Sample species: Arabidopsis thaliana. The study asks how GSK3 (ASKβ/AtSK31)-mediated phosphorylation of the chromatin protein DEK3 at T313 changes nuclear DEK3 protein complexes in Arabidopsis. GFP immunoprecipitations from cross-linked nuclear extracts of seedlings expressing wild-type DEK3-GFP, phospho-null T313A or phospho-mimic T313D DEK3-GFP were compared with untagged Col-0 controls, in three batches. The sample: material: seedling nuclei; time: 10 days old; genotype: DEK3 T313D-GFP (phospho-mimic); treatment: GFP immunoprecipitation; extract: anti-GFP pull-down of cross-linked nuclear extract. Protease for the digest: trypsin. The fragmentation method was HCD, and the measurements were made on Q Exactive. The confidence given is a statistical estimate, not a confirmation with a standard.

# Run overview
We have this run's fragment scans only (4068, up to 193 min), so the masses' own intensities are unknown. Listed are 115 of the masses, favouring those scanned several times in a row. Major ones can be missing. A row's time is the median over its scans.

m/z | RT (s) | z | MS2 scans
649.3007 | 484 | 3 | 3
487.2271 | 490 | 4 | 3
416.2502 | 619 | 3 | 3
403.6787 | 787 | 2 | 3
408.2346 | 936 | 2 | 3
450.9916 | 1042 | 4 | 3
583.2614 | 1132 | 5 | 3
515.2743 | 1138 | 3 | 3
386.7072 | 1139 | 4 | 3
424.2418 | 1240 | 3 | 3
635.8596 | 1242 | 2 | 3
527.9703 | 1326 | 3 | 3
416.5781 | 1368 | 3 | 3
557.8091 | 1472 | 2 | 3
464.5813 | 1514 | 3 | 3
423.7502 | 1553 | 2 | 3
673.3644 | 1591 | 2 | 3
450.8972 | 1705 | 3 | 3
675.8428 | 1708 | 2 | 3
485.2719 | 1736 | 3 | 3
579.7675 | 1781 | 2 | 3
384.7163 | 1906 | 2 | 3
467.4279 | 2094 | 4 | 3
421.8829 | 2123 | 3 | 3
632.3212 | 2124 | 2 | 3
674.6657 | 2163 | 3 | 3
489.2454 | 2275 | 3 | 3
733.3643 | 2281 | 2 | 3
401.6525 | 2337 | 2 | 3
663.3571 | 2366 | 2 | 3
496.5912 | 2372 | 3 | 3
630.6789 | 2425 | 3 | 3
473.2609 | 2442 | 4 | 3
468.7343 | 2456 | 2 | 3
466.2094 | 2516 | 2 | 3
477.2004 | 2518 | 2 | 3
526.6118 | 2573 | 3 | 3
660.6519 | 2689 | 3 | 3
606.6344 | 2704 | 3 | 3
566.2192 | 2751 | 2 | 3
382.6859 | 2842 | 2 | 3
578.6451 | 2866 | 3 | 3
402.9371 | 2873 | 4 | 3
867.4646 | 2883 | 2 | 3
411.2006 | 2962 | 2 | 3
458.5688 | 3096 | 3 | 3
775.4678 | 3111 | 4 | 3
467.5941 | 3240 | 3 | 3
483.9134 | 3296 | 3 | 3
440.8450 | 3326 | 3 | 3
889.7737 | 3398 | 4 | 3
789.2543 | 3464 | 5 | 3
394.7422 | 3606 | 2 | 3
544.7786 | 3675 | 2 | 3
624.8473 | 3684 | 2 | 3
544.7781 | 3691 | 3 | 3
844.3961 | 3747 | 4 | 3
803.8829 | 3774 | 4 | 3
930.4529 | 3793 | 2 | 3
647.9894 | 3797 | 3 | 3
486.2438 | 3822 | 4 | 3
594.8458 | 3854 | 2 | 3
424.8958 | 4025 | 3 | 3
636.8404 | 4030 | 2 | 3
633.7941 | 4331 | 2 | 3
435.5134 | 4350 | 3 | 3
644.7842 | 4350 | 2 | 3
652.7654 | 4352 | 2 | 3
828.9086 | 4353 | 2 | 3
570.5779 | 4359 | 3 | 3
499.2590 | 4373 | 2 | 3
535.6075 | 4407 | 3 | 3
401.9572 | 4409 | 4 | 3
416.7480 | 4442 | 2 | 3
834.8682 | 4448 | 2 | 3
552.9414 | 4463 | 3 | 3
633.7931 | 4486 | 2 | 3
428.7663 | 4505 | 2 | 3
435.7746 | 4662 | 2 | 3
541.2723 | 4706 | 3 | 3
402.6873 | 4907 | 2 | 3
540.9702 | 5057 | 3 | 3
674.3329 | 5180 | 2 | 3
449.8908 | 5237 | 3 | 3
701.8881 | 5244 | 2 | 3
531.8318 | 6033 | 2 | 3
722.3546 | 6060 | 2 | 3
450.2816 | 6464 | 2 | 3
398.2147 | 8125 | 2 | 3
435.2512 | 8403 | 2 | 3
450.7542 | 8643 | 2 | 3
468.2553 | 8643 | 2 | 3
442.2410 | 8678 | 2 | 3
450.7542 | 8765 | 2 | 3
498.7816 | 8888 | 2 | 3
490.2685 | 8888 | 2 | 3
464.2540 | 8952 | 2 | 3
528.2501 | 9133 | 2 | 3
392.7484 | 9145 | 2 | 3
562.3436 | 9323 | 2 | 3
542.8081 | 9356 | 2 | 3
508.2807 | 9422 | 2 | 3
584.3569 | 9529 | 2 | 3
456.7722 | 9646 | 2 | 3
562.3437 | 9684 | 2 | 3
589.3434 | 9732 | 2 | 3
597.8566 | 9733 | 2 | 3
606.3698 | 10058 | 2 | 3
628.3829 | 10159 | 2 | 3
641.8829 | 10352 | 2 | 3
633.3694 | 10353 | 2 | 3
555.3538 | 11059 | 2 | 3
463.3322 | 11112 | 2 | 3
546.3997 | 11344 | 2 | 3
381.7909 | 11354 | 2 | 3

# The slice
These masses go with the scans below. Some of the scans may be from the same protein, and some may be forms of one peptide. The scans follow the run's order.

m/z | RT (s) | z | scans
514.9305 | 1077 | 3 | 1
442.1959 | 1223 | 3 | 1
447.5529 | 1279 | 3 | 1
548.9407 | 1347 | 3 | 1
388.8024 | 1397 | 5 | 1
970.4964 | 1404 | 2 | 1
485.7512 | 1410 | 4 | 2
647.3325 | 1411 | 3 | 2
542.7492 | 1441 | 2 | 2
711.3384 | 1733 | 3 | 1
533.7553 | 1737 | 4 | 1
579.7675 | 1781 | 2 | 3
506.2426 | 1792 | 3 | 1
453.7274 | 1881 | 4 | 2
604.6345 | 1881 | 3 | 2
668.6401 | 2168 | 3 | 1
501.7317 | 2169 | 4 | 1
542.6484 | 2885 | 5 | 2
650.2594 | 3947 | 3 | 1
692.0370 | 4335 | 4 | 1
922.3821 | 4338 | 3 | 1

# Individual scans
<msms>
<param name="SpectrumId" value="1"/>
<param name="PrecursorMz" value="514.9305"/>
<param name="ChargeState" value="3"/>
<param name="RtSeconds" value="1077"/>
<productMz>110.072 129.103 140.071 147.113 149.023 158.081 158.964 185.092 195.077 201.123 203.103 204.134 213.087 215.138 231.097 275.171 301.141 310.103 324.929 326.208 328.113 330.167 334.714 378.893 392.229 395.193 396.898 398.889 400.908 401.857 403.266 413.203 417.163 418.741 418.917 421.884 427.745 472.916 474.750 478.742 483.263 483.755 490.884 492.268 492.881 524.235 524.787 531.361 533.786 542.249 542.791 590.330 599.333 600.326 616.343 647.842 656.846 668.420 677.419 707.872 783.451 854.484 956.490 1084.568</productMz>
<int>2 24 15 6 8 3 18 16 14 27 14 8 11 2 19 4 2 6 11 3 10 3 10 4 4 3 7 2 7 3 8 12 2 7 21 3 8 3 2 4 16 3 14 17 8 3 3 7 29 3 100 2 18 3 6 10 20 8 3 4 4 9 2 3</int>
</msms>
Matched peaks: 110.072 imm H, 129.103 y1-H2O, 147.113 y1, 203.103 a2, 204.134 y2, 213.087 b2-H2O, 215.138 int(IT), 231.097 b2, 275.171 y3, 328.113 b3-H2O, 330.167 int(TDI), 334.714 y6++, 392.229 y7++, 403.266 y4, 417.163 int(TEAD), 418.741 y8-H2O++, 427.745 y8++, 483.263 y9-H2O++, 483.755 y9-NH3++, 492.268 y9++, 531.361 y5, 533.786 y10-H2O++, 542.249 b5-H2O, 542.791 y10++, 590.330 y11-H2O++, 599.333 y11++, 647.842 y12-H2O++, 656.846 y12++, 668.420 y6, 783.451 y7, 854.484 y8, 1084.568 y10
Match: ETDITEADHKKAGK (high, 99%)
Source protein: DEK domain-containing chromatin-associated protein 3 (DEK3, Q9SUA1)

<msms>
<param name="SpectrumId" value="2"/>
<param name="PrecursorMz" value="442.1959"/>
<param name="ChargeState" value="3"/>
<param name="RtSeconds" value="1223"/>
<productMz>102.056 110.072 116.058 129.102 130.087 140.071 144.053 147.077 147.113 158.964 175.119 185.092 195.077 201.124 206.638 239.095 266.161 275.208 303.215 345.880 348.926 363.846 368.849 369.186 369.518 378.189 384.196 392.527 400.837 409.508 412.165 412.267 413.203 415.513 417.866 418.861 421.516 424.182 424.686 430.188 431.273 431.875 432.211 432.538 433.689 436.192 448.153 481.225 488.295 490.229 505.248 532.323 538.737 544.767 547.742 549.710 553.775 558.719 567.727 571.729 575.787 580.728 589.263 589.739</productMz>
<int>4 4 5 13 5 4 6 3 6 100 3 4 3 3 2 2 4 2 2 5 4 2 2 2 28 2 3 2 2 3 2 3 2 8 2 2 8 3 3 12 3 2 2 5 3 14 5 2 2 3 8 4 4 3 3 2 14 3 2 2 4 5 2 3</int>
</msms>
Against scan 1, the neutral mass is about 218.20 Da lighter. The peaks in common include scan 1's y1. Moved by the same mass, divided by the ion's charge: scan 1's y10++ to 433.689 (y7++ here), y11++ to 490.229 (y8++ here), y12++ to 547.742 (y9++ here).
Matched peaks: 102.056 a1, 110.072 imm H, 129.102 y1-H2O, 130.087 y1-NH3, 147.113 y1, 206.638 y3++, 275.208 y2, 412.267 y3, 424.686 y7-H2O++, 433.689 y7++, 436.192 precursor-H2O+++, 481.225 y8-H2O++, 490.229 y8++, 538.737 y9-H2O++, 547.742 y9++, 580.728 b10-H2O++, 589.263 y10-H2O++, 589.739 b10++
Match: ETDITEADHKK and a calcium ion in place of two protons (+37.947 Da), position not fixed by the fragments (fairly high, 90%)
Source protein: DEK domain-containing chromatin-associated protein 3 (DEK3, Q9SUA1)

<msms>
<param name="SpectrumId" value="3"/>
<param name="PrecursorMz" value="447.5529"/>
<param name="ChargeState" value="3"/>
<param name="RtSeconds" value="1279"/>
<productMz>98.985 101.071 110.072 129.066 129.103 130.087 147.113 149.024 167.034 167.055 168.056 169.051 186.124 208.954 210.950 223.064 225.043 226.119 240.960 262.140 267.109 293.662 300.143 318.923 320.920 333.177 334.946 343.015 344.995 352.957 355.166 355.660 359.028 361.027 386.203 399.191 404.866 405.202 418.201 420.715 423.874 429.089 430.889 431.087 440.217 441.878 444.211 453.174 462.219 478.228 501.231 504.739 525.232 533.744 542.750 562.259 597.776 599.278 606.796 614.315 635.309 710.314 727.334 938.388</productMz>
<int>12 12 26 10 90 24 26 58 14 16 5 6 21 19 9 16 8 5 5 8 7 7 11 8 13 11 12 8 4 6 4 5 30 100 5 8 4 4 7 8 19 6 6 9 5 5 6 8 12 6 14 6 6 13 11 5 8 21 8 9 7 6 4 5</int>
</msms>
Matched peaks: 101.071 a2, 110.072 imm H, 129.066 b2, 129.103 y1-H2O, 130.087 y1-NH3, 147.113 y1, 262.140 y2, 300.143 y5++, 333.177 y3, 355.166 y6-H2O++, 355.660 y6-NH3++, 386.203 b4, 404.866 y10+++, 405.202 y10+++ 13C, 420.715 y7++, 423.874 y11+++, 440.217 b8++, 441.878 precursor-NH3+++, 444.211 y4-H2O, 453.174 int(HEAD), 462.219 y4, 478.228 y8++, 501.231 b5, 504.739 b9++, 533.744 y9-H2O++, 542.750 y9++, 597.776 b11++, 599.278 y5, 606.796 y10++, 614.315 b6, 635.309 y11++, 710.314 y6-NH3, 727.334 y6
Match: AGKEDIQHEADK (high, 99%)
Source protein: DEK domain-containing chromatin-associated protein 3 (DEK3, Q9SUA1)

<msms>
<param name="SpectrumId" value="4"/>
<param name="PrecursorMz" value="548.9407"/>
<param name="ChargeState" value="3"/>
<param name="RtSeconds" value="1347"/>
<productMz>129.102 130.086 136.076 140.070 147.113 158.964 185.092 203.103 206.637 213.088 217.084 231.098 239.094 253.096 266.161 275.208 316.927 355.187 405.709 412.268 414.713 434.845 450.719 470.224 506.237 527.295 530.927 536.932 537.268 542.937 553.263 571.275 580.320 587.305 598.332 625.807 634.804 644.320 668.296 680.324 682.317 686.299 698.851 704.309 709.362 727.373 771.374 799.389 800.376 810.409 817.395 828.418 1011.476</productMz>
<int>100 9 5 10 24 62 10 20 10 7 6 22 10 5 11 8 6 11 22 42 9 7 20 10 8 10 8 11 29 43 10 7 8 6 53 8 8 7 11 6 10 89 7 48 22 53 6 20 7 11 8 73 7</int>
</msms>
Relative to scan 2, the neutral mass is about 320.23 Da heavier. The peaks in common include that scan's y1, y2, y3 and y3++.
Matched peaks: 129.102 y1-H2O, 130.086 y1-NH3, 147.113 y1, 203.103 a2, 206.637 y3++, 213.088 b2-H2O, 217.084 int(TD), 231.098 b2, 253.096 int(DH), 266.161 int(HK), 275.208 y2, 355.187 y6-H2O++, 405.709 y7-H2O++, 412.268 y3, 414.713 y7++, 450.719 b8-H2O++, 470.224 b4-H2O, 527.295 y4, 542.937 precursor-H2O+++, 571.275 b5-H2O, 580.320 y5-H2O, 598.332 y5, 634.804 y11-H2O++, 686.299 b6-H2O, 698.851 y12-H2O++, 704.309 b6, 709.362 y6-H2O, 727.373 y6, 799.389 b7-H2O, 810.409 y7-H2O, 817.395 b7, 828.418 y7
Match: ETKETDITEADHKK (high, 99%)
Source protein: DEK domain-containing chromatin-associated protein 3 (DEK3, Q9SUA1)

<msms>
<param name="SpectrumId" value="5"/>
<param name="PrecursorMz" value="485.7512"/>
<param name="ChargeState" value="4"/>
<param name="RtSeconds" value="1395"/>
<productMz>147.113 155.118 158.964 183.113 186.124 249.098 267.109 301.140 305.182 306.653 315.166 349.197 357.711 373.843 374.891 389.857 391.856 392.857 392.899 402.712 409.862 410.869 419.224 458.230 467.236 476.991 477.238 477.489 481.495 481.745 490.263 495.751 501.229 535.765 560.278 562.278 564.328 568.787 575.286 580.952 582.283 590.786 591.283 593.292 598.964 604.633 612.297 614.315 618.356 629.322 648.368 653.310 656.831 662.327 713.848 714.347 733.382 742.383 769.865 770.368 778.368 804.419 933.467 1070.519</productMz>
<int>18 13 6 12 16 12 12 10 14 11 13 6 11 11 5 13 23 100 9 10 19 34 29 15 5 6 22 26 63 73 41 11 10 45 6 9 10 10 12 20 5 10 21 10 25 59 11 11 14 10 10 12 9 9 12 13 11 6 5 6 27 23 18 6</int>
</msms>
Matched peaks: 147.113 y1, 183.113 b2-NH3, 186.124 int(GK), 249.098 int(HE-H2O), 267.109 int(HE), 305.182 y3, 306.653 b6-NH3++, 315.166 b6++, 402.712 y8++, 419.224 y4, 458.230 y9-H2O++, 467.236 y9++, 481.495 precursor-NH3++++, 481.745 precursor-NH3++++ 13C, 490.263 y5, 495.751 b9-NH3++, 535.765 y10++, 560.278 b10-NH3++, 568.787 b10++, 580.952 y16+++, 590.786 y11-H2O++, 591.283 y11-NH3++, 604.633 y17+++, 612.297 b6-NH3, 618.356 y6, 629.322 b6, 653.310 b12-NH3++, 713.848 y13++, 714.347 y13++ 13C, 733.382 y7, 778.368 y14++, 804.419 y8, 933.467 y9, 1070.519 y10
Match: KAGKEDIQHEADKANGTK (high, 99%)
Source protein: DEK domain-containing chromatin-associated protein 3 (DEK3, Q9SUA1)

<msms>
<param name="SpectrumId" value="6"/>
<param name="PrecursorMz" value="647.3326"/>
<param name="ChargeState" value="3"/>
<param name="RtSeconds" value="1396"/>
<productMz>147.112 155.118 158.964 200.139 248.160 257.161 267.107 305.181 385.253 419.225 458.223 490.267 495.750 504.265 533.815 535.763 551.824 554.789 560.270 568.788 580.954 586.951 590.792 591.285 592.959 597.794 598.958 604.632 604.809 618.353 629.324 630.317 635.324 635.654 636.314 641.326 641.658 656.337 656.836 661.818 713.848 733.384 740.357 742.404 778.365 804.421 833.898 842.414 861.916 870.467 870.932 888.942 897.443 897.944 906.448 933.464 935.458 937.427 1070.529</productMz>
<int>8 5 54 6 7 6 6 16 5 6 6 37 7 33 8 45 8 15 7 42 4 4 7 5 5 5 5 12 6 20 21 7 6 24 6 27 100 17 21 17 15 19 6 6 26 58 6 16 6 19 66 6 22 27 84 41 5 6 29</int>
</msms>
Same neutral mass as scan 5, in a different charge state and at about the same time. Recurring here: scan 5's y8, y9, y10, y10++, y13++, y14++, y16+++ and y17+++.
Matched peaks: 147.112 y1, 200.139 b2, 248.160 y2, 257.161 b3, 267.107 int(HE), 305.181 y3, 385.253 b4, 419.225 y4, 458.223 y9-H2O++, 490.267 y5, 495.750 b9-NH3++, 504.265 b9++, 535.763 y10++, 560.270 b10-NH3++, 568.788 b10++, 580.954 y16+++, 590.792 y11-H2O++, 591.285 y11-NH3++, 604.632 y17+++, 618.353 y6, 629.324 b6, 641.326 precursor-H2O+++, 641.658 precursor-NH3+++, 656.337 y12++, 656.836 y12++ 13C, 661.818 b12++, 713.848 y13++, 733.384 y7, 742.404 b7, 778.365 y14++, 804.421 y8, 833.898 y15-NH3++, 842.414 y15++, 861.916 y16-H2O++, 870.467 b8, 870.932 y16++, 897.443 b17++, 897.944 y17-NH3++, 906.448 y17++, 933.464 y9, 1070.529 y10
Match: KAGKEDIQHEADKANGTK (high, 99%)
Source protein: DEK domain-containing chromatin-associated protein 3 (DEK3, Q9SUA1)

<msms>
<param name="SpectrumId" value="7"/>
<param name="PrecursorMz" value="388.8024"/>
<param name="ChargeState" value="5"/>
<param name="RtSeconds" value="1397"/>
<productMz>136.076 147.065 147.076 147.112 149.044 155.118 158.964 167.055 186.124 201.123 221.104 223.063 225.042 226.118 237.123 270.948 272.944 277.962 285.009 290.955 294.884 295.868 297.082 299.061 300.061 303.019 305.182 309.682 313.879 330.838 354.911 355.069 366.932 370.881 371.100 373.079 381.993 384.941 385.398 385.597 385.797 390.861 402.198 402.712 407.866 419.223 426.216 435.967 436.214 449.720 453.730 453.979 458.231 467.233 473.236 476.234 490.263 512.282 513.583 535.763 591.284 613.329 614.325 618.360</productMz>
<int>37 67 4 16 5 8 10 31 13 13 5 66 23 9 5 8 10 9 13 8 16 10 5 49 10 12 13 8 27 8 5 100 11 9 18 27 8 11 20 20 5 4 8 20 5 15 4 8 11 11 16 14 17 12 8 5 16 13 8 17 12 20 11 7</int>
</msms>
Same neutral mass as scan 5, at another charge and at about the same time. Recurring here: that scan's y1, y3, y4, y5, y6, y8++, y9++ and y10++.
Matched peaks: 147.112 y1, 237.123 y5-NH3++, 305.182 y3, 309.682 y6++, 385.398 precursor-NH3^5, 385.597 precursor-NH3^5 13C, 385.797 precursor-NH3^5 13C2, 402.198 y4-NH3, 402.712 y8++, 419.223 y4, 458.231 y9-H2O++, 467.233 y9++, 473.236 y5-NH3, 476.234 y13+++, 490.263 y5, 535.763 y10++, 591.284 y11-NH3++, 618.360 y6
Match: KAGKEDIQHEADKANGTK (high, 99%)
Source protein: DEK domain-containing chromatin-associated protein 3 (DEK3, Q9SUA1)

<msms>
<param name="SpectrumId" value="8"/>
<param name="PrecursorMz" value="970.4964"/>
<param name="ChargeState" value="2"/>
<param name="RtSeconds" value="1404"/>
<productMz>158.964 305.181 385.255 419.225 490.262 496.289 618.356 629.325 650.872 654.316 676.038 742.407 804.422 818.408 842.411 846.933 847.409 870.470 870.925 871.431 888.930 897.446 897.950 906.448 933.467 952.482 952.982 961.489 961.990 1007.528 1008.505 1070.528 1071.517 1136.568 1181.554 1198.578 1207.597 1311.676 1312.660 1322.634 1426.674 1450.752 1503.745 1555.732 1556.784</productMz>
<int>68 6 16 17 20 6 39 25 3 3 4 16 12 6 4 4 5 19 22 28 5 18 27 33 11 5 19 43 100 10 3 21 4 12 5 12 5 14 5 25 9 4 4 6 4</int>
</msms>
Same neutral mass as scan 6, at another charge and at about the same time. The peaks in common include scan 6's y5, y6, y8, y9, y10, y15++, y16++ and y17++.
Matched peaks: 305.181 y3, 385.255 b4, 419.225 y4, 490.262 y5, 496.289 b5-H2O, 618.356 y6, 629.325 b6, 742.407 b7, 804.422 y8, 818.408 b15++, 842.411 y15++, 870.470 b8, 870.925 y16++, 871.431 y16++ 13C, 888.930 b17-NH3++, 897.446 b17++, 897.950 b17++ 13C, 906.448 y17++, 933.467 y9, 961.489 precursor-H2O++, 961.990 precursor-NH3++, 1007.528 b9, 1070.528 y10, 1136.568 b10, 1181.554 y11-NH3, 1198.578 y11, 1207.597 b11, 1311.676 y12, 1322.634 b12, 1426.674 y13, 1503.745 b14-H2O, 1555.732 y14
Match: KAGKEDIQHEADKANGTK (high, 99%)
Source protein: DEK domain-containing chromatin-associated protein 3 (DEK3, Q9SUA1)

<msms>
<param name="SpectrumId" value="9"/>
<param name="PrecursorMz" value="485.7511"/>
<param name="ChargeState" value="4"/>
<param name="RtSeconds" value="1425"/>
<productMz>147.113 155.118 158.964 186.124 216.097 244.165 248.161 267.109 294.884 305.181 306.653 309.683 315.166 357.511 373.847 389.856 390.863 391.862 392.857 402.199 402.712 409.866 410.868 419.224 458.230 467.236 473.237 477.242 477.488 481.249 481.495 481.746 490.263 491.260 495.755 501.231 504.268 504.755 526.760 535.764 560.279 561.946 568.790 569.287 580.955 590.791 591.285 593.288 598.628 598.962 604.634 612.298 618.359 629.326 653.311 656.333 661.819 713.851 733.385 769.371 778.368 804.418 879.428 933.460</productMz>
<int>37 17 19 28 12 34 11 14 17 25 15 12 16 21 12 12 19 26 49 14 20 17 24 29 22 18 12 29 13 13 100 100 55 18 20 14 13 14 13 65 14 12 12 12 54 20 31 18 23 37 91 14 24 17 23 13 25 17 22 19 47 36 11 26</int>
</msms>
Same neutral mass as scan 7, at another charge and at about the same time. The peaks in common include that scan's y3, y4, y5, y6, y6++, y8++, y9++ and y10++.
Matched peaks: 147.113 y1, 186.124 int(GK), 248.161 y2, 267.109 int(HE), 305.181 y3, 306.653 b6-NH3++, 309.683 y6++, 315.166 b6++, 357.511 y10+++, 402.199 y4-NH3, 402.712 y8++, 419.224 y4, 458.230 y9-H2O++, 467.236 y9++, 473.237 y5-NH3, 481.249 precursor-H2O++++, 481.495 precursor-NH3++++, 481.746 precursor-NH3++++ 13C, 490.263 y5, 495.755 b9-NH3++, 504.268 b9++, 526.760 y10-H2O++, 535.764 y10++, 560.279 b10-NH3++, 561.946 y15+++, 568.790 b10++, 569.287 b10++ 13C, 580.955 y16+++, 590.791 y11-H2O++, 591.285 y11-NH3++, 598.628 b17+++, 598.962 b17+++ 13C, 604.634 y17+++, 612.298 b6-NH3, 618.359 y6, 629.326 b6, 653.311 b12-NH3++, 656.333 y12++, 661.819 b12++, 713.851 y13++, 733.385 y7, 769.371 y14-H2O++, 778.368 y14++, 804.418 y8, 933.460 y9
Match: KAGKEDIQHEADKANGTK (high, 99%)
Source protein: DEK domain-containing chromatin-associated protein 3 (DEK3, Q9SUA1)

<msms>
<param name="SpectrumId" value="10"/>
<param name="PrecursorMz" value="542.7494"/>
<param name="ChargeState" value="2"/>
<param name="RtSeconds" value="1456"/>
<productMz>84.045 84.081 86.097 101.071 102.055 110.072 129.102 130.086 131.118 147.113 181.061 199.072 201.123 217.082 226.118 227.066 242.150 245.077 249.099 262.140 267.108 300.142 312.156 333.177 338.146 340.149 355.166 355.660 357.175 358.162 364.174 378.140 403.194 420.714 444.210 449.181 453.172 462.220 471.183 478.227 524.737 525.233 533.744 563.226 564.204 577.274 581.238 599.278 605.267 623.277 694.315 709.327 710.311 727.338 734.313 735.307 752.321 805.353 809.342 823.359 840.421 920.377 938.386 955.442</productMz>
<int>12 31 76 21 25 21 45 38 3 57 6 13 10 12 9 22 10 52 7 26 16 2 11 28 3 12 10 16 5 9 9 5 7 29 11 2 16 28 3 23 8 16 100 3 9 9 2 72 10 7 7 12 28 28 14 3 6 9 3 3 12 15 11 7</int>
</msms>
Against scan 3, this peptide measures about 256.15 Da lighter. Recurring here: scan 3's y2, y3, y4, y5, y5++, y6, y7++ and y8++. Shifted by that mass: that scan's b5 to 245.077 (b2 here), b6 to 358.162 (b3 here).
Matched peaks: 84.045 imm E-H2O, 84.081 imm K-NH3, 86.097 imm L/I, 101.071 imm Q, 102.055 a1, 110.072 imm H, 129.102 y1-H2O, 130.086 y1-NH3, 147.113 y1, 217.082 a2, 227.066 b2-H2O, 242.150 int(IQ), 245.077 b2, 249.099 int(HE-H2O), 262.140 y2, 267.108 int(HE), 300.142 y5++, 333.177 y3, 338.146 int(HEA), 340.149 b3-H2O, 355.166 y6-H2O++, 355.660 y6-NH3++, 357.175 int(DIQ), 358.162 b3, 364.174 y6++, 420.714 y7++, 444.210 y4-H2O, 453.172 int(HEAD), 462.220 y4, 478.227 y8++, 533.744 precursor-H2O++, 599.278 y5, 605.267 b5-H2O, 623.277 b5, 709.327 y6-H2O, 710.311 y6-NH3, 727.338 y6, 734.313 b6-H2O, 752.321 b6, 805.353 b7-H2O, 823.359 b7, 840.421 y7, 920.377 b8-H2O, 938.386 b8, 955.442 y8
Match: EDIQHEADK (high, 99%)
Source protein: DEK domain-containing chromatin-associated protein 3 (DEK3, Q9SUA1)

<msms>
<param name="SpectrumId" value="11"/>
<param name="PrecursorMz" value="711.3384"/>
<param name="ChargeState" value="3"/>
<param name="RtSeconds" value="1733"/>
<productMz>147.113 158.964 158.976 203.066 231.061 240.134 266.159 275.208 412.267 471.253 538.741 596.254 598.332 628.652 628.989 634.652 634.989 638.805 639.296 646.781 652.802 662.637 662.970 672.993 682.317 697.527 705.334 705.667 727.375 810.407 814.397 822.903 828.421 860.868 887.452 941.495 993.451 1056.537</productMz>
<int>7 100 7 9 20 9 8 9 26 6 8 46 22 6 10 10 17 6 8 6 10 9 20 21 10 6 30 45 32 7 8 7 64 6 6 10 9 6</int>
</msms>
Relative to scan 4, this peptide measures about 487.19 Da heavier. Shared peaks include scan 4's y1, y2, y3, y5, y6 and y7.
Matched peaks: 147.113 y1, 203.066 a2, 231.061 b2, 266.159 int(HK), 275.208 y2, 412.267 y3, 471.253 y8++, 538.741 b9++, 596.254 b10++, 598.332 y5, 634.652 y16+++, 634.989 y16+++ 13C, 652.802 b11++, 672.993 y17+++, 705.334 precursor-H2O+++, 705.667 precursor-NH3+++, 727.375 y6, 810.407 y7-H2O, 814.397 y14-NH3++, 822.903 y14++, 828.421 y7, 860.868 b15++, 993.451 b17++, 1056.537 y9
Match: DDEKETKETDITEADHKK (high, 99%)
Source protein: DEK domain-containing chromatin-associated protein 3 (DEK3, Q9SUA1)

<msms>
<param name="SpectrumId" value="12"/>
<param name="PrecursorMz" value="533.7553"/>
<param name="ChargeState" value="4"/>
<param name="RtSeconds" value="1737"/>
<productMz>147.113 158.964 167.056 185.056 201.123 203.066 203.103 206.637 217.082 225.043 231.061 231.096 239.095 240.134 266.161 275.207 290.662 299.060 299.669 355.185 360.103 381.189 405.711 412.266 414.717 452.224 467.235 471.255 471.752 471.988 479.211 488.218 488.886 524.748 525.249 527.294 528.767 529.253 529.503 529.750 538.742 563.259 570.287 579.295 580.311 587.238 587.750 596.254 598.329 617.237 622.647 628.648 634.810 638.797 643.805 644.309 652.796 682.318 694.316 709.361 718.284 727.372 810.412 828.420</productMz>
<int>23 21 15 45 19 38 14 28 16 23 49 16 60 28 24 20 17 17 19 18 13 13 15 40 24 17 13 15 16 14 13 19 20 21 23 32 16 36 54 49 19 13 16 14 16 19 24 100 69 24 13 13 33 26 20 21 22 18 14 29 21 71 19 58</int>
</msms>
Same neutral mass as scan 11, at another charge and at about the same time. Shared peaks include scan 11's b11++, y1, y2, y3, y5, y6, y7 and y8++.
Matched peaks: 147.113 y1, 203.066 a2, 203.103 int(ET-CO), 206.637 y3++, 217.082 int(TD), 231.061 b2, 231.096 int(ET), 266.161 int(HK), 275.207 y2, 290.662 y5-H2O++, 299.669 y5++, 355.185 y6-H2O++, 360.103 b3, 381.189 int(DHK), 405.711 y7-H2O++, 412.266 y3, 414.717 y7++, 452.224 int(ADHK), 471.255 y8++, 479.211 b8-H2O++, 488.218 b8++, 527.294 y4, 528.767 y9++, 529.253 precursor-H2O++++, 529.503 precursor-NH3++++, 529.750 precursor-NH3++++ 13C, 538.742 b9++, 570.287 y10-H2O++, 579.295 y10++, 596.254 b10++, 598.329 y5, 617.237 b5, 634.810 y11-H2O++, 652.796 b11++, 694.316 b12-H2O++, 709.361 y6-H2O, 718.284 b6, 727.372 y6, 810.412 y7-H2O, 828.420 y7
Match: DDEKETKETDITEADHKK (high, 99%)
Source protein: DEK domain-containing chromatin-associated protein 3 (DEK3, Q9SUA1)

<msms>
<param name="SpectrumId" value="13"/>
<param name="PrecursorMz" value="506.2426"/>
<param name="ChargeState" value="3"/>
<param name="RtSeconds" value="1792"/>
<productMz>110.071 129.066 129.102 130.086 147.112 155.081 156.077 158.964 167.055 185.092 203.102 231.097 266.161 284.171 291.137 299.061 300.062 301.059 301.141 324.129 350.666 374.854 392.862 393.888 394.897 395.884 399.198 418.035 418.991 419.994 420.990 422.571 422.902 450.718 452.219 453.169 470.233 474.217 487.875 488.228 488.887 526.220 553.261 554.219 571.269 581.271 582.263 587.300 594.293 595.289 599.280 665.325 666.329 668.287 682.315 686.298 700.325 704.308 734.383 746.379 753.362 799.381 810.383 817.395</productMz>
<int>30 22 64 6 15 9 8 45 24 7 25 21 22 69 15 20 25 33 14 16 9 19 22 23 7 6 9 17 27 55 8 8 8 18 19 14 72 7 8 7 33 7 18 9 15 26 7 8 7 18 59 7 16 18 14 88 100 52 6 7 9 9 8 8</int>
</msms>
Against scan 4, this peptide measures about 128.09 Da lighter. Recurring here: scan 4's b2, b6, b7 and y1. Moved by the same mass: scan 4's y3 to 284.171 (y2 here), y4 to 399.198 (y3 here), y5 to 470.233 (y4 here), y6 to 599.280 (y5 here), y7 to 700.325 (y6 here).
Matched peaks: 110.071 imm H, 129.102 y1-H2O, 130.086 y1-NH3, 147.112 y1, 203.102 a2, 231.097 b2, 266.161 y2-H2O, 284.171 y2, 291.137 y5-H2O++, 324.129 int(ADH), 350.666 y6++, 399.198 y3, 450.718 b8-H2O++, 453.169 int(EADH), 470.233 y4, 474.217 int(KETD), 571.269 b5-H2O, 581.271 y5-H2O, 599.280 y5, 682.315 y6-H2O, 686.298 b6-H2O, 700.325 y6, 704.308 b6, 799.381 b7-H2O, 817.395 b7
Match: ETKETDITEADHK (high, 99%)
Source protein: DEK domain-containing chromatin-associated protein 3 (DEK3, Q9SUA1)

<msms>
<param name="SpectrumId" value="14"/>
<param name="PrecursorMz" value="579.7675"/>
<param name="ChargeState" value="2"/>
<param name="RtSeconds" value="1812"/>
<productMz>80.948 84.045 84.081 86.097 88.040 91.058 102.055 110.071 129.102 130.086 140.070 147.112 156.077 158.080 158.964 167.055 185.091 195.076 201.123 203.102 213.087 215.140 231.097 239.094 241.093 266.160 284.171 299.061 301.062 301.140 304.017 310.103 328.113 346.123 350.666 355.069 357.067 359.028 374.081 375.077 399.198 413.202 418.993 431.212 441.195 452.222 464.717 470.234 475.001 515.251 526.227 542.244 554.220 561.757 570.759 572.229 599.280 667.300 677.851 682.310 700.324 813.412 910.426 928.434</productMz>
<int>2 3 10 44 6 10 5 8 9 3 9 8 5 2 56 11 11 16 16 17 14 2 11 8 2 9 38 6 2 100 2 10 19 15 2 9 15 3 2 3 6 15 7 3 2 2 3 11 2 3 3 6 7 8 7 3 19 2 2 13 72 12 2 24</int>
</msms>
Compared with scan 13, the neutral mass is about 358.19 Da lighter. Shared peaks include that scan's b2, y1, y2, y3, y4, y5, y6 and y6++. Moved by the same mass: scan 13's b6 to 346.123 (b3 here).
Matched peaks: 84.045 imm E-H2O, 84.081 imm K-NH3, 86.097 imm L/I, 88.040 imm D, 102.055 a1, 110.071 imm H, 129.102 y1-H2O, 130.086 y1-NH3, 147.112 y1, 203.102 a2, 213.087 b2-H2O, 215.140 int(IT), 231.097 b2, 266.160 y2-H2O, 284.171 y2, 328.113 b3-H2O, 346.123 b3, 350.666 y6++, 399.198 y3, 431.212 int(TDIT), 441.195 b4-H2O, 452.222 y4-H2O, 464.717 y8++, 470.234 y4, 542.244 b5-H2O, 570.759 precursor-H2O++, 599.280 y5, 682.310 y6-H2O, 700.324 y6, 813.412 y7, 910.426 y8-H2O, 928.434 y8
Match: ETDITEADHK (high, 99%)
Source protein: DEK domain-containing chromatin-associated protein 3 (DEK3, Q9SUA1)

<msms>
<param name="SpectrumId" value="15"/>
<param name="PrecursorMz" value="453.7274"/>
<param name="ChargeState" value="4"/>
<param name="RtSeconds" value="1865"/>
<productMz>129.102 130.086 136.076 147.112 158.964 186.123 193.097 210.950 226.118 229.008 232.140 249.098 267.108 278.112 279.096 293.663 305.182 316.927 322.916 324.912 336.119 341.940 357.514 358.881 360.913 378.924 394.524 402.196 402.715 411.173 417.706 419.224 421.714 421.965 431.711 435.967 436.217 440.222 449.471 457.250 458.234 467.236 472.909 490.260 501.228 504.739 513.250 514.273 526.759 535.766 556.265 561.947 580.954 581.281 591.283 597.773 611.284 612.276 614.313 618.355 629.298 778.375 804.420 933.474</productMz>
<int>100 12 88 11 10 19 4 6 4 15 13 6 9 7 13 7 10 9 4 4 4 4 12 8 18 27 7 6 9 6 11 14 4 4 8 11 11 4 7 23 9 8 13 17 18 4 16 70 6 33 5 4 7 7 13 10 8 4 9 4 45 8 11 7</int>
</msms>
Relative to scan 9, the neutral mass is about 128.09 Da lighter. Shared peaks include scan 9's y8++, y9, y9++, y10++, y10+++, y14++, y15+++ and y16+++. Moved by the same mass, divided by the ion's charge: scan 9's b6 to 501.228 (b5 here), b9++ to 440.222 (b8++ here), b10++ to 504.739 (b9++ here), b12++ to 597.773 (b11++ here).
Matched peaks: 129.102 y1-H2O, 130.086 y1-NH3, 147.112 y1, 305.182 y3, 357.514 y10+++, 402.196 y4-NH3, 402.715 y8++, 419.224 y4, 421.714 y15++++, 421.965 y15++++ 13C, 431.711 b8-NH3++, 435.967 y16++++, 436.217 y16++++ 13C, 440.222 b8++, 449.471 precursor-NH3++++, 458.234 y9-H2O++, 467.236 y9++, 490.260 y5, 501.228 b5, 504.739 b9++, 526.759 y10-H2O++, 535.766 y10++, 561.947 y15+++, 580.954 y16+++, 591.283 y11-NH3++, 597.773 b11++, 614.313 b6, 618.355 y6, 778.375 y14++, 804.420 y8, 933.474 y9
Match: AGKEDIQHEADKANGTK (high, 99%)
Source protein: DEK domain-containing chromatin-associated protein 3 (DEK3, Q9SUA1)

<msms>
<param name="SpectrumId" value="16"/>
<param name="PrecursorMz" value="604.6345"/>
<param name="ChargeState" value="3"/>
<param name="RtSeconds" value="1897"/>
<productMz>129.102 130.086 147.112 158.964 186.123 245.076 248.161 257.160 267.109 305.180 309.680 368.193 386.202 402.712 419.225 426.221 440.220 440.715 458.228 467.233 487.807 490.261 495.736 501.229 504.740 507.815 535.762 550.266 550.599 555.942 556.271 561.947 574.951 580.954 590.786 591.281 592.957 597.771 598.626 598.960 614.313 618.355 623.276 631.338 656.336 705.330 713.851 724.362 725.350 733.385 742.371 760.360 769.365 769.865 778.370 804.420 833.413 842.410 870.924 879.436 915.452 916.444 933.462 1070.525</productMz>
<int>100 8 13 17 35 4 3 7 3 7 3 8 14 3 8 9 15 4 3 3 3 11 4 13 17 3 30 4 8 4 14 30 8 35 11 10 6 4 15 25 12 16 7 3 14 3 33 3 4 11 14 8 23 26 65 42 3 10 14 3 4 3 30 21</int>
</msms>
Same neutral mass as scan 15, at another charge. Shared peaks include scan 15's y8, y8++, y9, y9++, y10++, y14++, y15+++ and y16+++.
Matched peaks: 129.102 y1-H2O, 130.086 y1-NH3, 147.112 y1, 186.123 int(GK), 245.076 int(ED), 248.161 y2, 257.160 b3, 267.109 int(HE), 305.180 y3, 309.680 y6++, 368.193 b4-H2O, 386.202 b4, 402.712 y8++, 419.225 y4, 440.220 b8++, 458.228 y9-H2O++, 467.233 y9++, 490.261 y5, 495.736 b9-H2O++, 501.229 b5, 504.740 b9++, 535.762 y10++, 561.947 y15+++, 580.954 y16+++, 590.786 y11-H2O++, 591.281 y11-NH3++, 597.771 b11++, 598.626 precursor-H2O+++, 598.960 precursor-NH3+++, 614.313 b6, 618.355 y6, 656.336 y12++, 705.330 y13-NH3++, 713.851 y13++, 724.362 b7-H2O, 725.350 b7-NH3, 733.385 y7, 742.371 b7, 769.365 y14-H2O++, 769.865 y14-NH3++, 778.370 y14++, 804.420 y8, 833.413 y15-H2O++, 842.410 y15++, 870.924 y16++, 879.436 b8, 915.452 y9-H2O, 916.444 y9-NH3, 933.462 y9, 1070.525 y10
Match: AGKEDIQHEADKANGTK (high, 99%)
Source protein: DEK domain-containing chromatin-associated protein 3 (DEK3, Q9SUA1)

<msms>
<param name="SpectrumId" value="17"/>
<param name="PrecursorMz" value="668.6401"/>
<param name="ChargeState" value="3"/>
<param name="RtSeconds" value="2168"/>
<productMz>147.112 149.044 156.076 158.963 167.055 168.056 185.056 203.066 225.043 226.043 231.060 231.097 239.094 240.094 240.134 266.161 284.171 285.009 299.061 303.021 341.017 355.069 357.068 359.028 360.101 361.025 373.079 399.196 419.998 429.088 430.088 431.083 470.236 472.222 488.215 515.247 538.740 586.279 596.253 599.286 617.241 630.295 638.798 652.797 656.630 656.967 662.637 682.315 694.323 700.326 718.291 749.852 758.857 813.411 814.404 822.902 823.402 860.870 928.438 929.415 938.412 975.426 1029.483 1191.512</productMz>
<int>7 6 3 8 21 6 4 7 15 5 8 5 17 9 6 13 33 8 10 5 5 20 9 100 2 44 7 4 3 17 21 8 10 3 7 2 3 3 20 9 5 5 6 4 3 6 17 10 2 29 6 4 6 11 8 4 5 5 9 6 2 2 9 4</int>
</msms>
Compared with scan 12, this peptide measures about 128.09 Da lighter. Shared peaks include that scan's b3, b5, b6, b8++, b9++, b10++, b11++ and y1. Moved by the same mass: that scan's y3 to 284.171 (y2 here), y4 to 399.196 (y3 here), y5 to 470.236 (y4 here), y6 to 599.286 (y5 here), y7 to 700.326 (y6 here).
Matched peaks: 147.112 y1, 203.066 a2, 231.060 b2, 266.161 y2-H2O, 284.171 y2, 360.101 b3, 399.196 y3, 470.236 y4, 488.215 b8++, 515.247 y9++, 538.740 b9++, 596.253 b10++, 599.286 y5, 617.241 b5, 630.295 y16+++, 652.797 b11++, 662.637 precursor-H2O+++, 682.315 y6-H2O, 694.323 b12-H2O++, 700.326 y6, 718.291 b6, 749.852 y13-H2O++, 758.857 y13++, 813.411 y7, 814.404 y14-NH3++, 822.902 y14++, 823.402 y14++ 13C, 860.870 b15++, 928.438 y8, 929.415 b16++, 975.426 b8, 1029.483 y9, 1191.512 b10
Match: DDEKETKETDITEADHK (high, 99%)
Source protein: DEK domain-containing chromatin-associated protein 3 (DEK3, Q9SUA1)

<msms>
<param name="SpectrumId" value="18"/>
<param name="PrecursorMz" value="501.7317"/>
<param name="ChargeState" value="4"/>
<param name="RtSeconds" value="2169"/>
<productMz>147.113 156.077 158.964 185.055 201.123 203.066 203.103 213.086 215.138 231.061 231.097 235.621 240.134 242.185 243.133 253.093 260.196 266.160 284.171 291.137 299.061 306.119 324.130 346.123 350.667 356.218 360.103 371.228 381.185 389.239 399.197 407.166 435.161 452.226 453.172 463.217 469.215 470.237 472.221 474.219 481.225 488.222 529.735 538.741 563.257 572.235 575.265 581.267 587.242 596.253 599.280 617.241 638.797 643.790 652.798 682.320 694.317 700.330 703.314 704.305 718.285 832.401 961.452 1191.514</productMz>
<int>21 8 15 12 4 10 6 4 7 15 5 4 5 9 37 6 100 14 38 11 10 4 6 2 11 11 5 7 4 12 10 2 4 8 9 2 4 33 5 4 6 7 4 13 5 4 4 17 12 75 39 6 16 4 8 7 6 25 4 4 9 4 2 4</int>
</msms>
Same neutral mass as scan 17, at another charge and at about the same time. Recurring here: that scan's b10++, b11++, y1, y2, y3, y4, y5 and y6.
Matched peaks: 147.113 y1, 203.066 a2, 203.103 int(ET-CO), 213.086 int(ET-H2O), 215.138 int(IT), 231.061 b2, 231.097 int(ET), 235.621 y4++, 253.093 int(DH), 266.160 y2-H2O, 284.171 y2, 291.137 y5-H2O++, 324.130 int(ADH), 346.123 int(ETD), 350.667 y6++, 360.103 b3, 381.185 y3-H2O, 399.197 y3, 452.226 y4-H2O, 453.172 int(EADH), 469.215 b12+++, 470.237 y4, 474.219 int(KETD), 488.222 b8++, 529.735 b9-H2O++, 538.741 b9++, 581.267 y5-H2O, 587.242 b10-H2O++, 596.253 b10++, 599.280 y5, 617.241 b5, 643.790 b11-H2O++, 652.798 b11++, 682.320 y6-H2O, 694.317 b12-H2O++, 700.330 y6, 703.314 b12++, 718.285 b6, 1191.514 b10
Match: DDEKETKETDITEADHK (high, 99%)
Source protein: DEK domain-containing chromatin-associated protein 3 (DEK3, Q9SUA1)

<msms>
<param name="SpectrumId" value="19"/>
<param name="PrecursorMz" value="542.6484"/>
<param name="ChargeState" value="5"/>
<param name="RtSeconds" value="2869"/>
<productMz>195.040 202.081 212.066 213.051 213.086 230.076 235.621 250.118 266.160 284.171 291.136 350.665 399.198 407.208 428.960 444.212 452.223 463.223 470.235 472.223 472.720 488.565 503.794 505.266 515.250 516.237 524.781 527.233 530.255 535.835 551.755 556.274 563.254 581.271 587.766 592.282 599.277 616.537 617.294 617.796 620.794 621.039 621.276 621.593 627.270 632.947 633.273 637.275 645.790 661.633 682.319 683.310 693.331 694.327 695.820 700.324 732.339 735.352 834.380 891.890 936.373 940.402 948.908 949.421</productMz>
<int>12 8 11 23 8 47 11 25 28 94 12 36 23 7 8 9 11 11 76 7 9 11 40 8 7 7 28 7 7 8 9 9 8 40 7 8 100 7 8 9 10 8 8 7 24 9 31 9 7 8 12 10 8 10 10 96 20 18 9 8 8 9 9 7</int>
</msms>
Compared with scan 17, the neutral mass is about 705.31 Da heavier. Shared peaks include that scan's y2, y3, y4, y5, y6 and y9++. Moved by the same mass, divided by the ion's charge: scan 17's b2 to 936.373 (b8 here), b10++ to 948.908 (b16++ here).
Matched peaks: 202.081 a2, 212.066 b2-H2O, 213.051 b2-NH3, 230.076 b2, 235.621 y4++, 266.160 y2-H2O, 284.171 y2, 291.136 y5-H2O++, 350.665 y6++, 399.198 y3, 407.208 y7++, 452.223 y4-H2O, 463.223 y12+++, 470.235 y4, 515.250 y9++, 581.271 y5-H2O, 599.277 y5, 682.319 y6-H2O, 700.324 y6, 936.373 b8, 948.908 b16++
Match: DNNYAKDDEKETKETDITEADHK (fairly high, 90%)
Source protein: DEK domain-containing chromatin-associated protein 3 (DEK3, Q9SUA1)

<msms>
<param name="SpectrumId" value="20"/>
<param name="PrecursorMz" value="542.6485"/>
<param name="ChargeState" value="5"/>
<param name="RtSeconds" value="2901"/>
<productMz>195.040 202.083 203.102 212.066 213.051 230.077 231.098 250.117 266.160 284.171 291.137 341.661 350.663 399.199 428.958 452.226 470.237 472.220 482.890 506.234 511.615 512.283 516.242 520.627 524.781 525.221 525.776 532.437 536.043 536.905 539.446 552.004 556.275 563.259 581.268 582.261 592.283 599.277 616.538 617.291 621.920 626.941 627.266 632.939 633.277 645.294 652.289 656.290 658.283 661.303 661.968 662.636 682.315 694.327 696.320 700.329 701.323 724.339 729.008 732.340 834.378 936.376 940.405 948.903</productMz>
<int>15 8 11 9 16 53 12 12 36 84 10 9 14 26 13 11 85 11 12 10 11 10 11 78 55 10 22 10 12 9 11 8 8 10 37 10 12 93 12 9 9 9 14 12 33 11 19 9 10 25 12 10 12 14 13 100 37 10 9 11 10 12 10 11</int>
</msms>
Same precursor as scan 19. The peaks in common include scan 19's b8, b16++, y2, y3, y4, y5, y6 and y6++.
Matched peaks: 202.083 a2, 203.102 int(ET-CO), 212.066 b2-H2O, 213.051 b2-NH3, 230.077 b2, 231.098 int(ET), 266.160 y2-H2O, 284.171 y2, 291.137 y5-H2O++, 341.661 y6-H2O++, 350.663 y6++, 399.199 y3, 452.226 y4-H2O, 470.237 y4, 506.234 y13+++, 581.268 y5-H2O, 582.261 y5-NH3, 599.277 y5, 632.939 b16+++, 682.315 y6-H2O, 694.327 y12++, 700.329 y6, 936.376 b8, 940.405 b16-NH3++, 948.903 b16++
Match: DNNYAKDDEKETKETDITEADHK (fairly high, 90%)
Source protein: DEK domain-containing chromatin-associated protein 3 (DEK3, Q9SUA1)

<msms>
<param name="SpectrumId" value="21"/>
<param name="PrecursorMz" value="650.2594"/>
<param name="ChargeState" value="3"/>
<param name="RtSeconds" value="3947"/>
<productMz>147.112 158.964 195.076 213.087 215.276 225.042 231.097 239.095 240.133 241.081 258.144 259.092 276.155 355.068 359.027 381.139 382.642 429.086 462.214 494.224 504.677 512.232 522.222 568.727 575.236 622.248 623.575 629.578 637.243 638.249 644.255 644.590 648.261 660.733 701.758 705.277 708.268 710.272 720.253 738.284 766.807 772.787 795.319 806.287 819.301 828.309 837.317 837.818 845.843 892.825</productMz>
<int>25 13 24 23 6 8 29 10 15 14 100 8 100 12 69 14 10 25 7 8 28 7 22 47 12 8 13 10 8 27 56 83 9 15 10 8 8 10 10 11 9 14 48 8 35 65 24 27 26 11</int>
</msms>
Matched peaks: 147.112 y1, 231.097 a2, 241.081 b2-H2O, 258.144 y2-H2O, 259.092 b2, 276.155 y2, 462.214 y8++, 512.232 b5-H2O, 522.222 y4, 568.727 b10-H2O++, 575.236 y10-H2O++, 637.243 y5, 644.255 precursor-H2O+++, 644.590 precursor-NH3+++, 660.733 y11++, 701.758 y12-NH3++, 705.277 b13-H2O++, 710.272 y12++, 766.807 y13++, 795.319 y7, 828.309 b15-H2O++, 837.317 b15++, 837.818 b15++ 13C, 845.843 y15++, 892.825 b16-H2O++
Match: EEGTLVDEDKGTDMDEK, carrying a calcium ion in place of two protons (+37.947 Da) at an undetermined site (fairly high, 90%)
Source protein: DEK domain-containing chromatin-associated protein 3 (DEK3, Q9SUA1)

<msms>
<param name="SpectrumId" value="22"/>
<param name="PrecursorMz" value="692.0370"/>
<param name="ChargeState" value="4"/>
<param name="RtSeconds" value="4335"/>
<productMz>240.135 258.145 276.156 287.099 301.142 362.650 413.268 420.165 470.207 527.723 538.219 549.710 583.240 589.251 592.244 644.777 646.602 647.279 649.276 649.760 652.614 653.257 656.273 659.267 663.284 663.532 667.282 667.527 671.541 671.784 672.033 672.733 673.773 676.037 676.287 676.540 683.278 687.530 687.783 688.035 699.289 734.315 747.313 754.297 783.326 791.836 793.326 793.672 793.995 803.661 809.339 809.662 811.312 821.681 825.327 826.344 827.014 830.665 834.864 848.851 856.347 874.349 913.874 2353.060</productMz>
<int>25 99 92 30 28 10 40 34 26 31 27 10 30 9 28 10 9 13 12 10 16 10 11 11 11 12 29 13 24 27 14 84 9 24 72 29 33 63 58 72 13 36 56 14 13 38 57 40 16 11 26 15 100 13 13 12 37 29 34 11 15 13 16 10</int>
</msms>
Matched peaks: 258.145 y2-H2O, 276.156 y2, 287.099 b3, 420.165 b8++, 470.207 y8++, 527.723 y9++, 538.219 y4, 583.240 y10-H2O++, 589.251 y5-CH4SO, 592.244 y10++, 649.760 y11++, 653.257 y5, 663.284 y24++++, 663.532 y24++++ 13C, 676.037 precursor-CH4SO++++, 676.287 precursor-CH4SO++++ 13C, 676.540 precursor-CH4SO++++ 13C2, 687.530 precursor-H2O++++, 687.783 precursor-NH3++++, 688.035 precursor-NH3++++ 13C, 699.289 y12++, 734.315 b14++, 747.313 y13-NH3++, 754.297 y6, 783.326 b15-NH3++, 791.836 b15++, 793.326 y21+++, 811.312 y7, 826.344 y15-NH3++, 827.014 y22+++, 830.665 b23+++, 834.864 y15++, 856.347 b16++, 913.874 b17++
Match: DGNTGDIKEEGTLVDEDKGTDM(ox)DEK with a calcium ion in place of two protons (+37.947 Da) (unlocalised) (fairly high, 90%)
Source protein: DEK domain-containing chromatin-associated protein 3 (DEK3, Q9SUA1)

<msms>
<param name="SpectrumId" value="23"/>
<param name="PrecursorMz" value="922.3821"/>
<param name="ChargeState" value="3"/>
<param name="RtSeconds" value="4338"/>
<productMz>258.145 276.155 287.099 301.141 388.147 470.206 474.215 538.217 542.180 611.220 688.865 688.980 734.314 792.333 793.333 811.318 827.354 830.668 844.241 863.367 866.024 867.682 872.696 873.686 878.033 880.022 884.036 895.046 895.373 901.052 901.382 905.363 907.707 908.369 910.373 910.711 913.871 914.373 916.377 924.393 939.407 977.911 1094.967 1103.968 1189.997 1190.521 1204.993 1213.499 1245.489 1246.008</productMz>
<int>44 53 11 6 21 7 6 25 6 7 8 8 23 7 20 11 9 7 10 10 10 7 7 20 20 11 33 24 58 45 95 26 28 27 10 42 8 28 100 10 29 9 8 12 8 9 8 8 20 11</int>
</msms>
Matched peaks: 258.145 y2-H2O, 276.155 y2, 287.099 b3, 388.147 b4, 470.206 y8++, 474.215 y4-CH4SO, 538.217 y4, 734.314 b14++, 811.318 y7, 884.036 y24+++, 901.052 precursor-CH4SO+++, 901.382 precursor-CH4SO+++ 13C, 905.363 b17-NH3++, 913.871 b17++, 916.377 precursor-H2O+++, 939.407 y8, 977.911 b18++, 1245.489 b23++
Match: DGNTGDIKEEGTLVDEDKGTDM(ox)DEK with a potassium ion in place of a proton (+37.956 Da); the site is not settled (low, 40%)
Source protein: DEK domain-containing chromatin-associated protein 3 (DEK3, Q9SUA1), if the peptide is right

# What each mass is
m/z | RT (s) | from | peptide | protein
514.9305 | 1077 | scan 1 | ETDITEADHKKAGK | DEK3
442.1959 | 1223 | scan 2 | ETDITEADHKK with a calcium ion in place of two protons (+37.947 Da); the site is not settled | DEK3
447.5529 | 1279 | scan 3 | AGKEDIQHEADK | DEK3
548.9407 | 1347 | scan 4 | ETKETDITEADHKK | DEK3
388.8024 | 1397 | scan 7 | KAGKEDIQHEADKANGTK | DEK3
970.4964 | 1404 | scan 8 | KAGKEDIQHEADKANGTK | DEK3
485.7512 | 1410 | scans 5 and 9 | KAGKEDIQHEADKANGTK | DEK3
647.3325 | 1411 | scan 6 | KAGKEDIQHEADKANGTK | DEK3
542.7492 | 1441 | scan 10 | EDIQHEADK | DEK3
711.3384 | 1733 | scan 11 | DDEKETKETDITEADHKK | DEK3
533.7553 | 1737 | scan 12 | DDEKETKETDITEADHKK | DEK3
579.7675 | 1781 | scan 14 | ETDITEADHK | DEK3
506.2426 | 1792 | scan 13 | ETKETDITEADHK | DEK3
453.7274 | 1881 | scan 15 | AGKEDIQHEADKANGTK | DEK3
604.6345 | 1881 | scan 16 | AGKEDIQHEADKANGTK | DEK3
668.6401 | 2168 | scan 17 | DDEKETKETDITEADHK | DEK3
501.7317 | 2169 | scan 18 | DDEKETKETDITEADHK | DEK3
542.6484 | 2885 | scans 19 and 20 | DNNYAKDDEKETKETDITEADHK | DEK3
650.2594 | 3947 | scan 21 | EEGTLVDEDKGTDMDEK with a calcium ion in place of two protons (+37.947 Da); the site is not settled | DEK3
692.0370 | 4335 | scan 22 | DGNTGDIKEEGTLVDEDKGTDM(ox)DEK with a calcium ion in place of two protons (+37.947 Da); the site is not settled | DEK3
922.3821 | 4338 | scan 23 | DGNTGDIKEEGTLVDEDKGTDM(ox)DEK plus a potassium ion in place of a proton (+37.956 Da), site not determined (only a guess) | DEK3, if the peptide is right

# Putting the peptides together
- Scans 1, 2, 3, 4, 5, 6, 7, 8, 9, 10, 11, 12, 13, 14, 15, 16, 17, 18, 19, 20, 21 and 22: 14 peptides of DEK domain-containing chromatin-associated protein 3 (DEK3, Q9SUA1). These scans cover residues 134-199 of its 763 residues. Scan 23 may belong here too.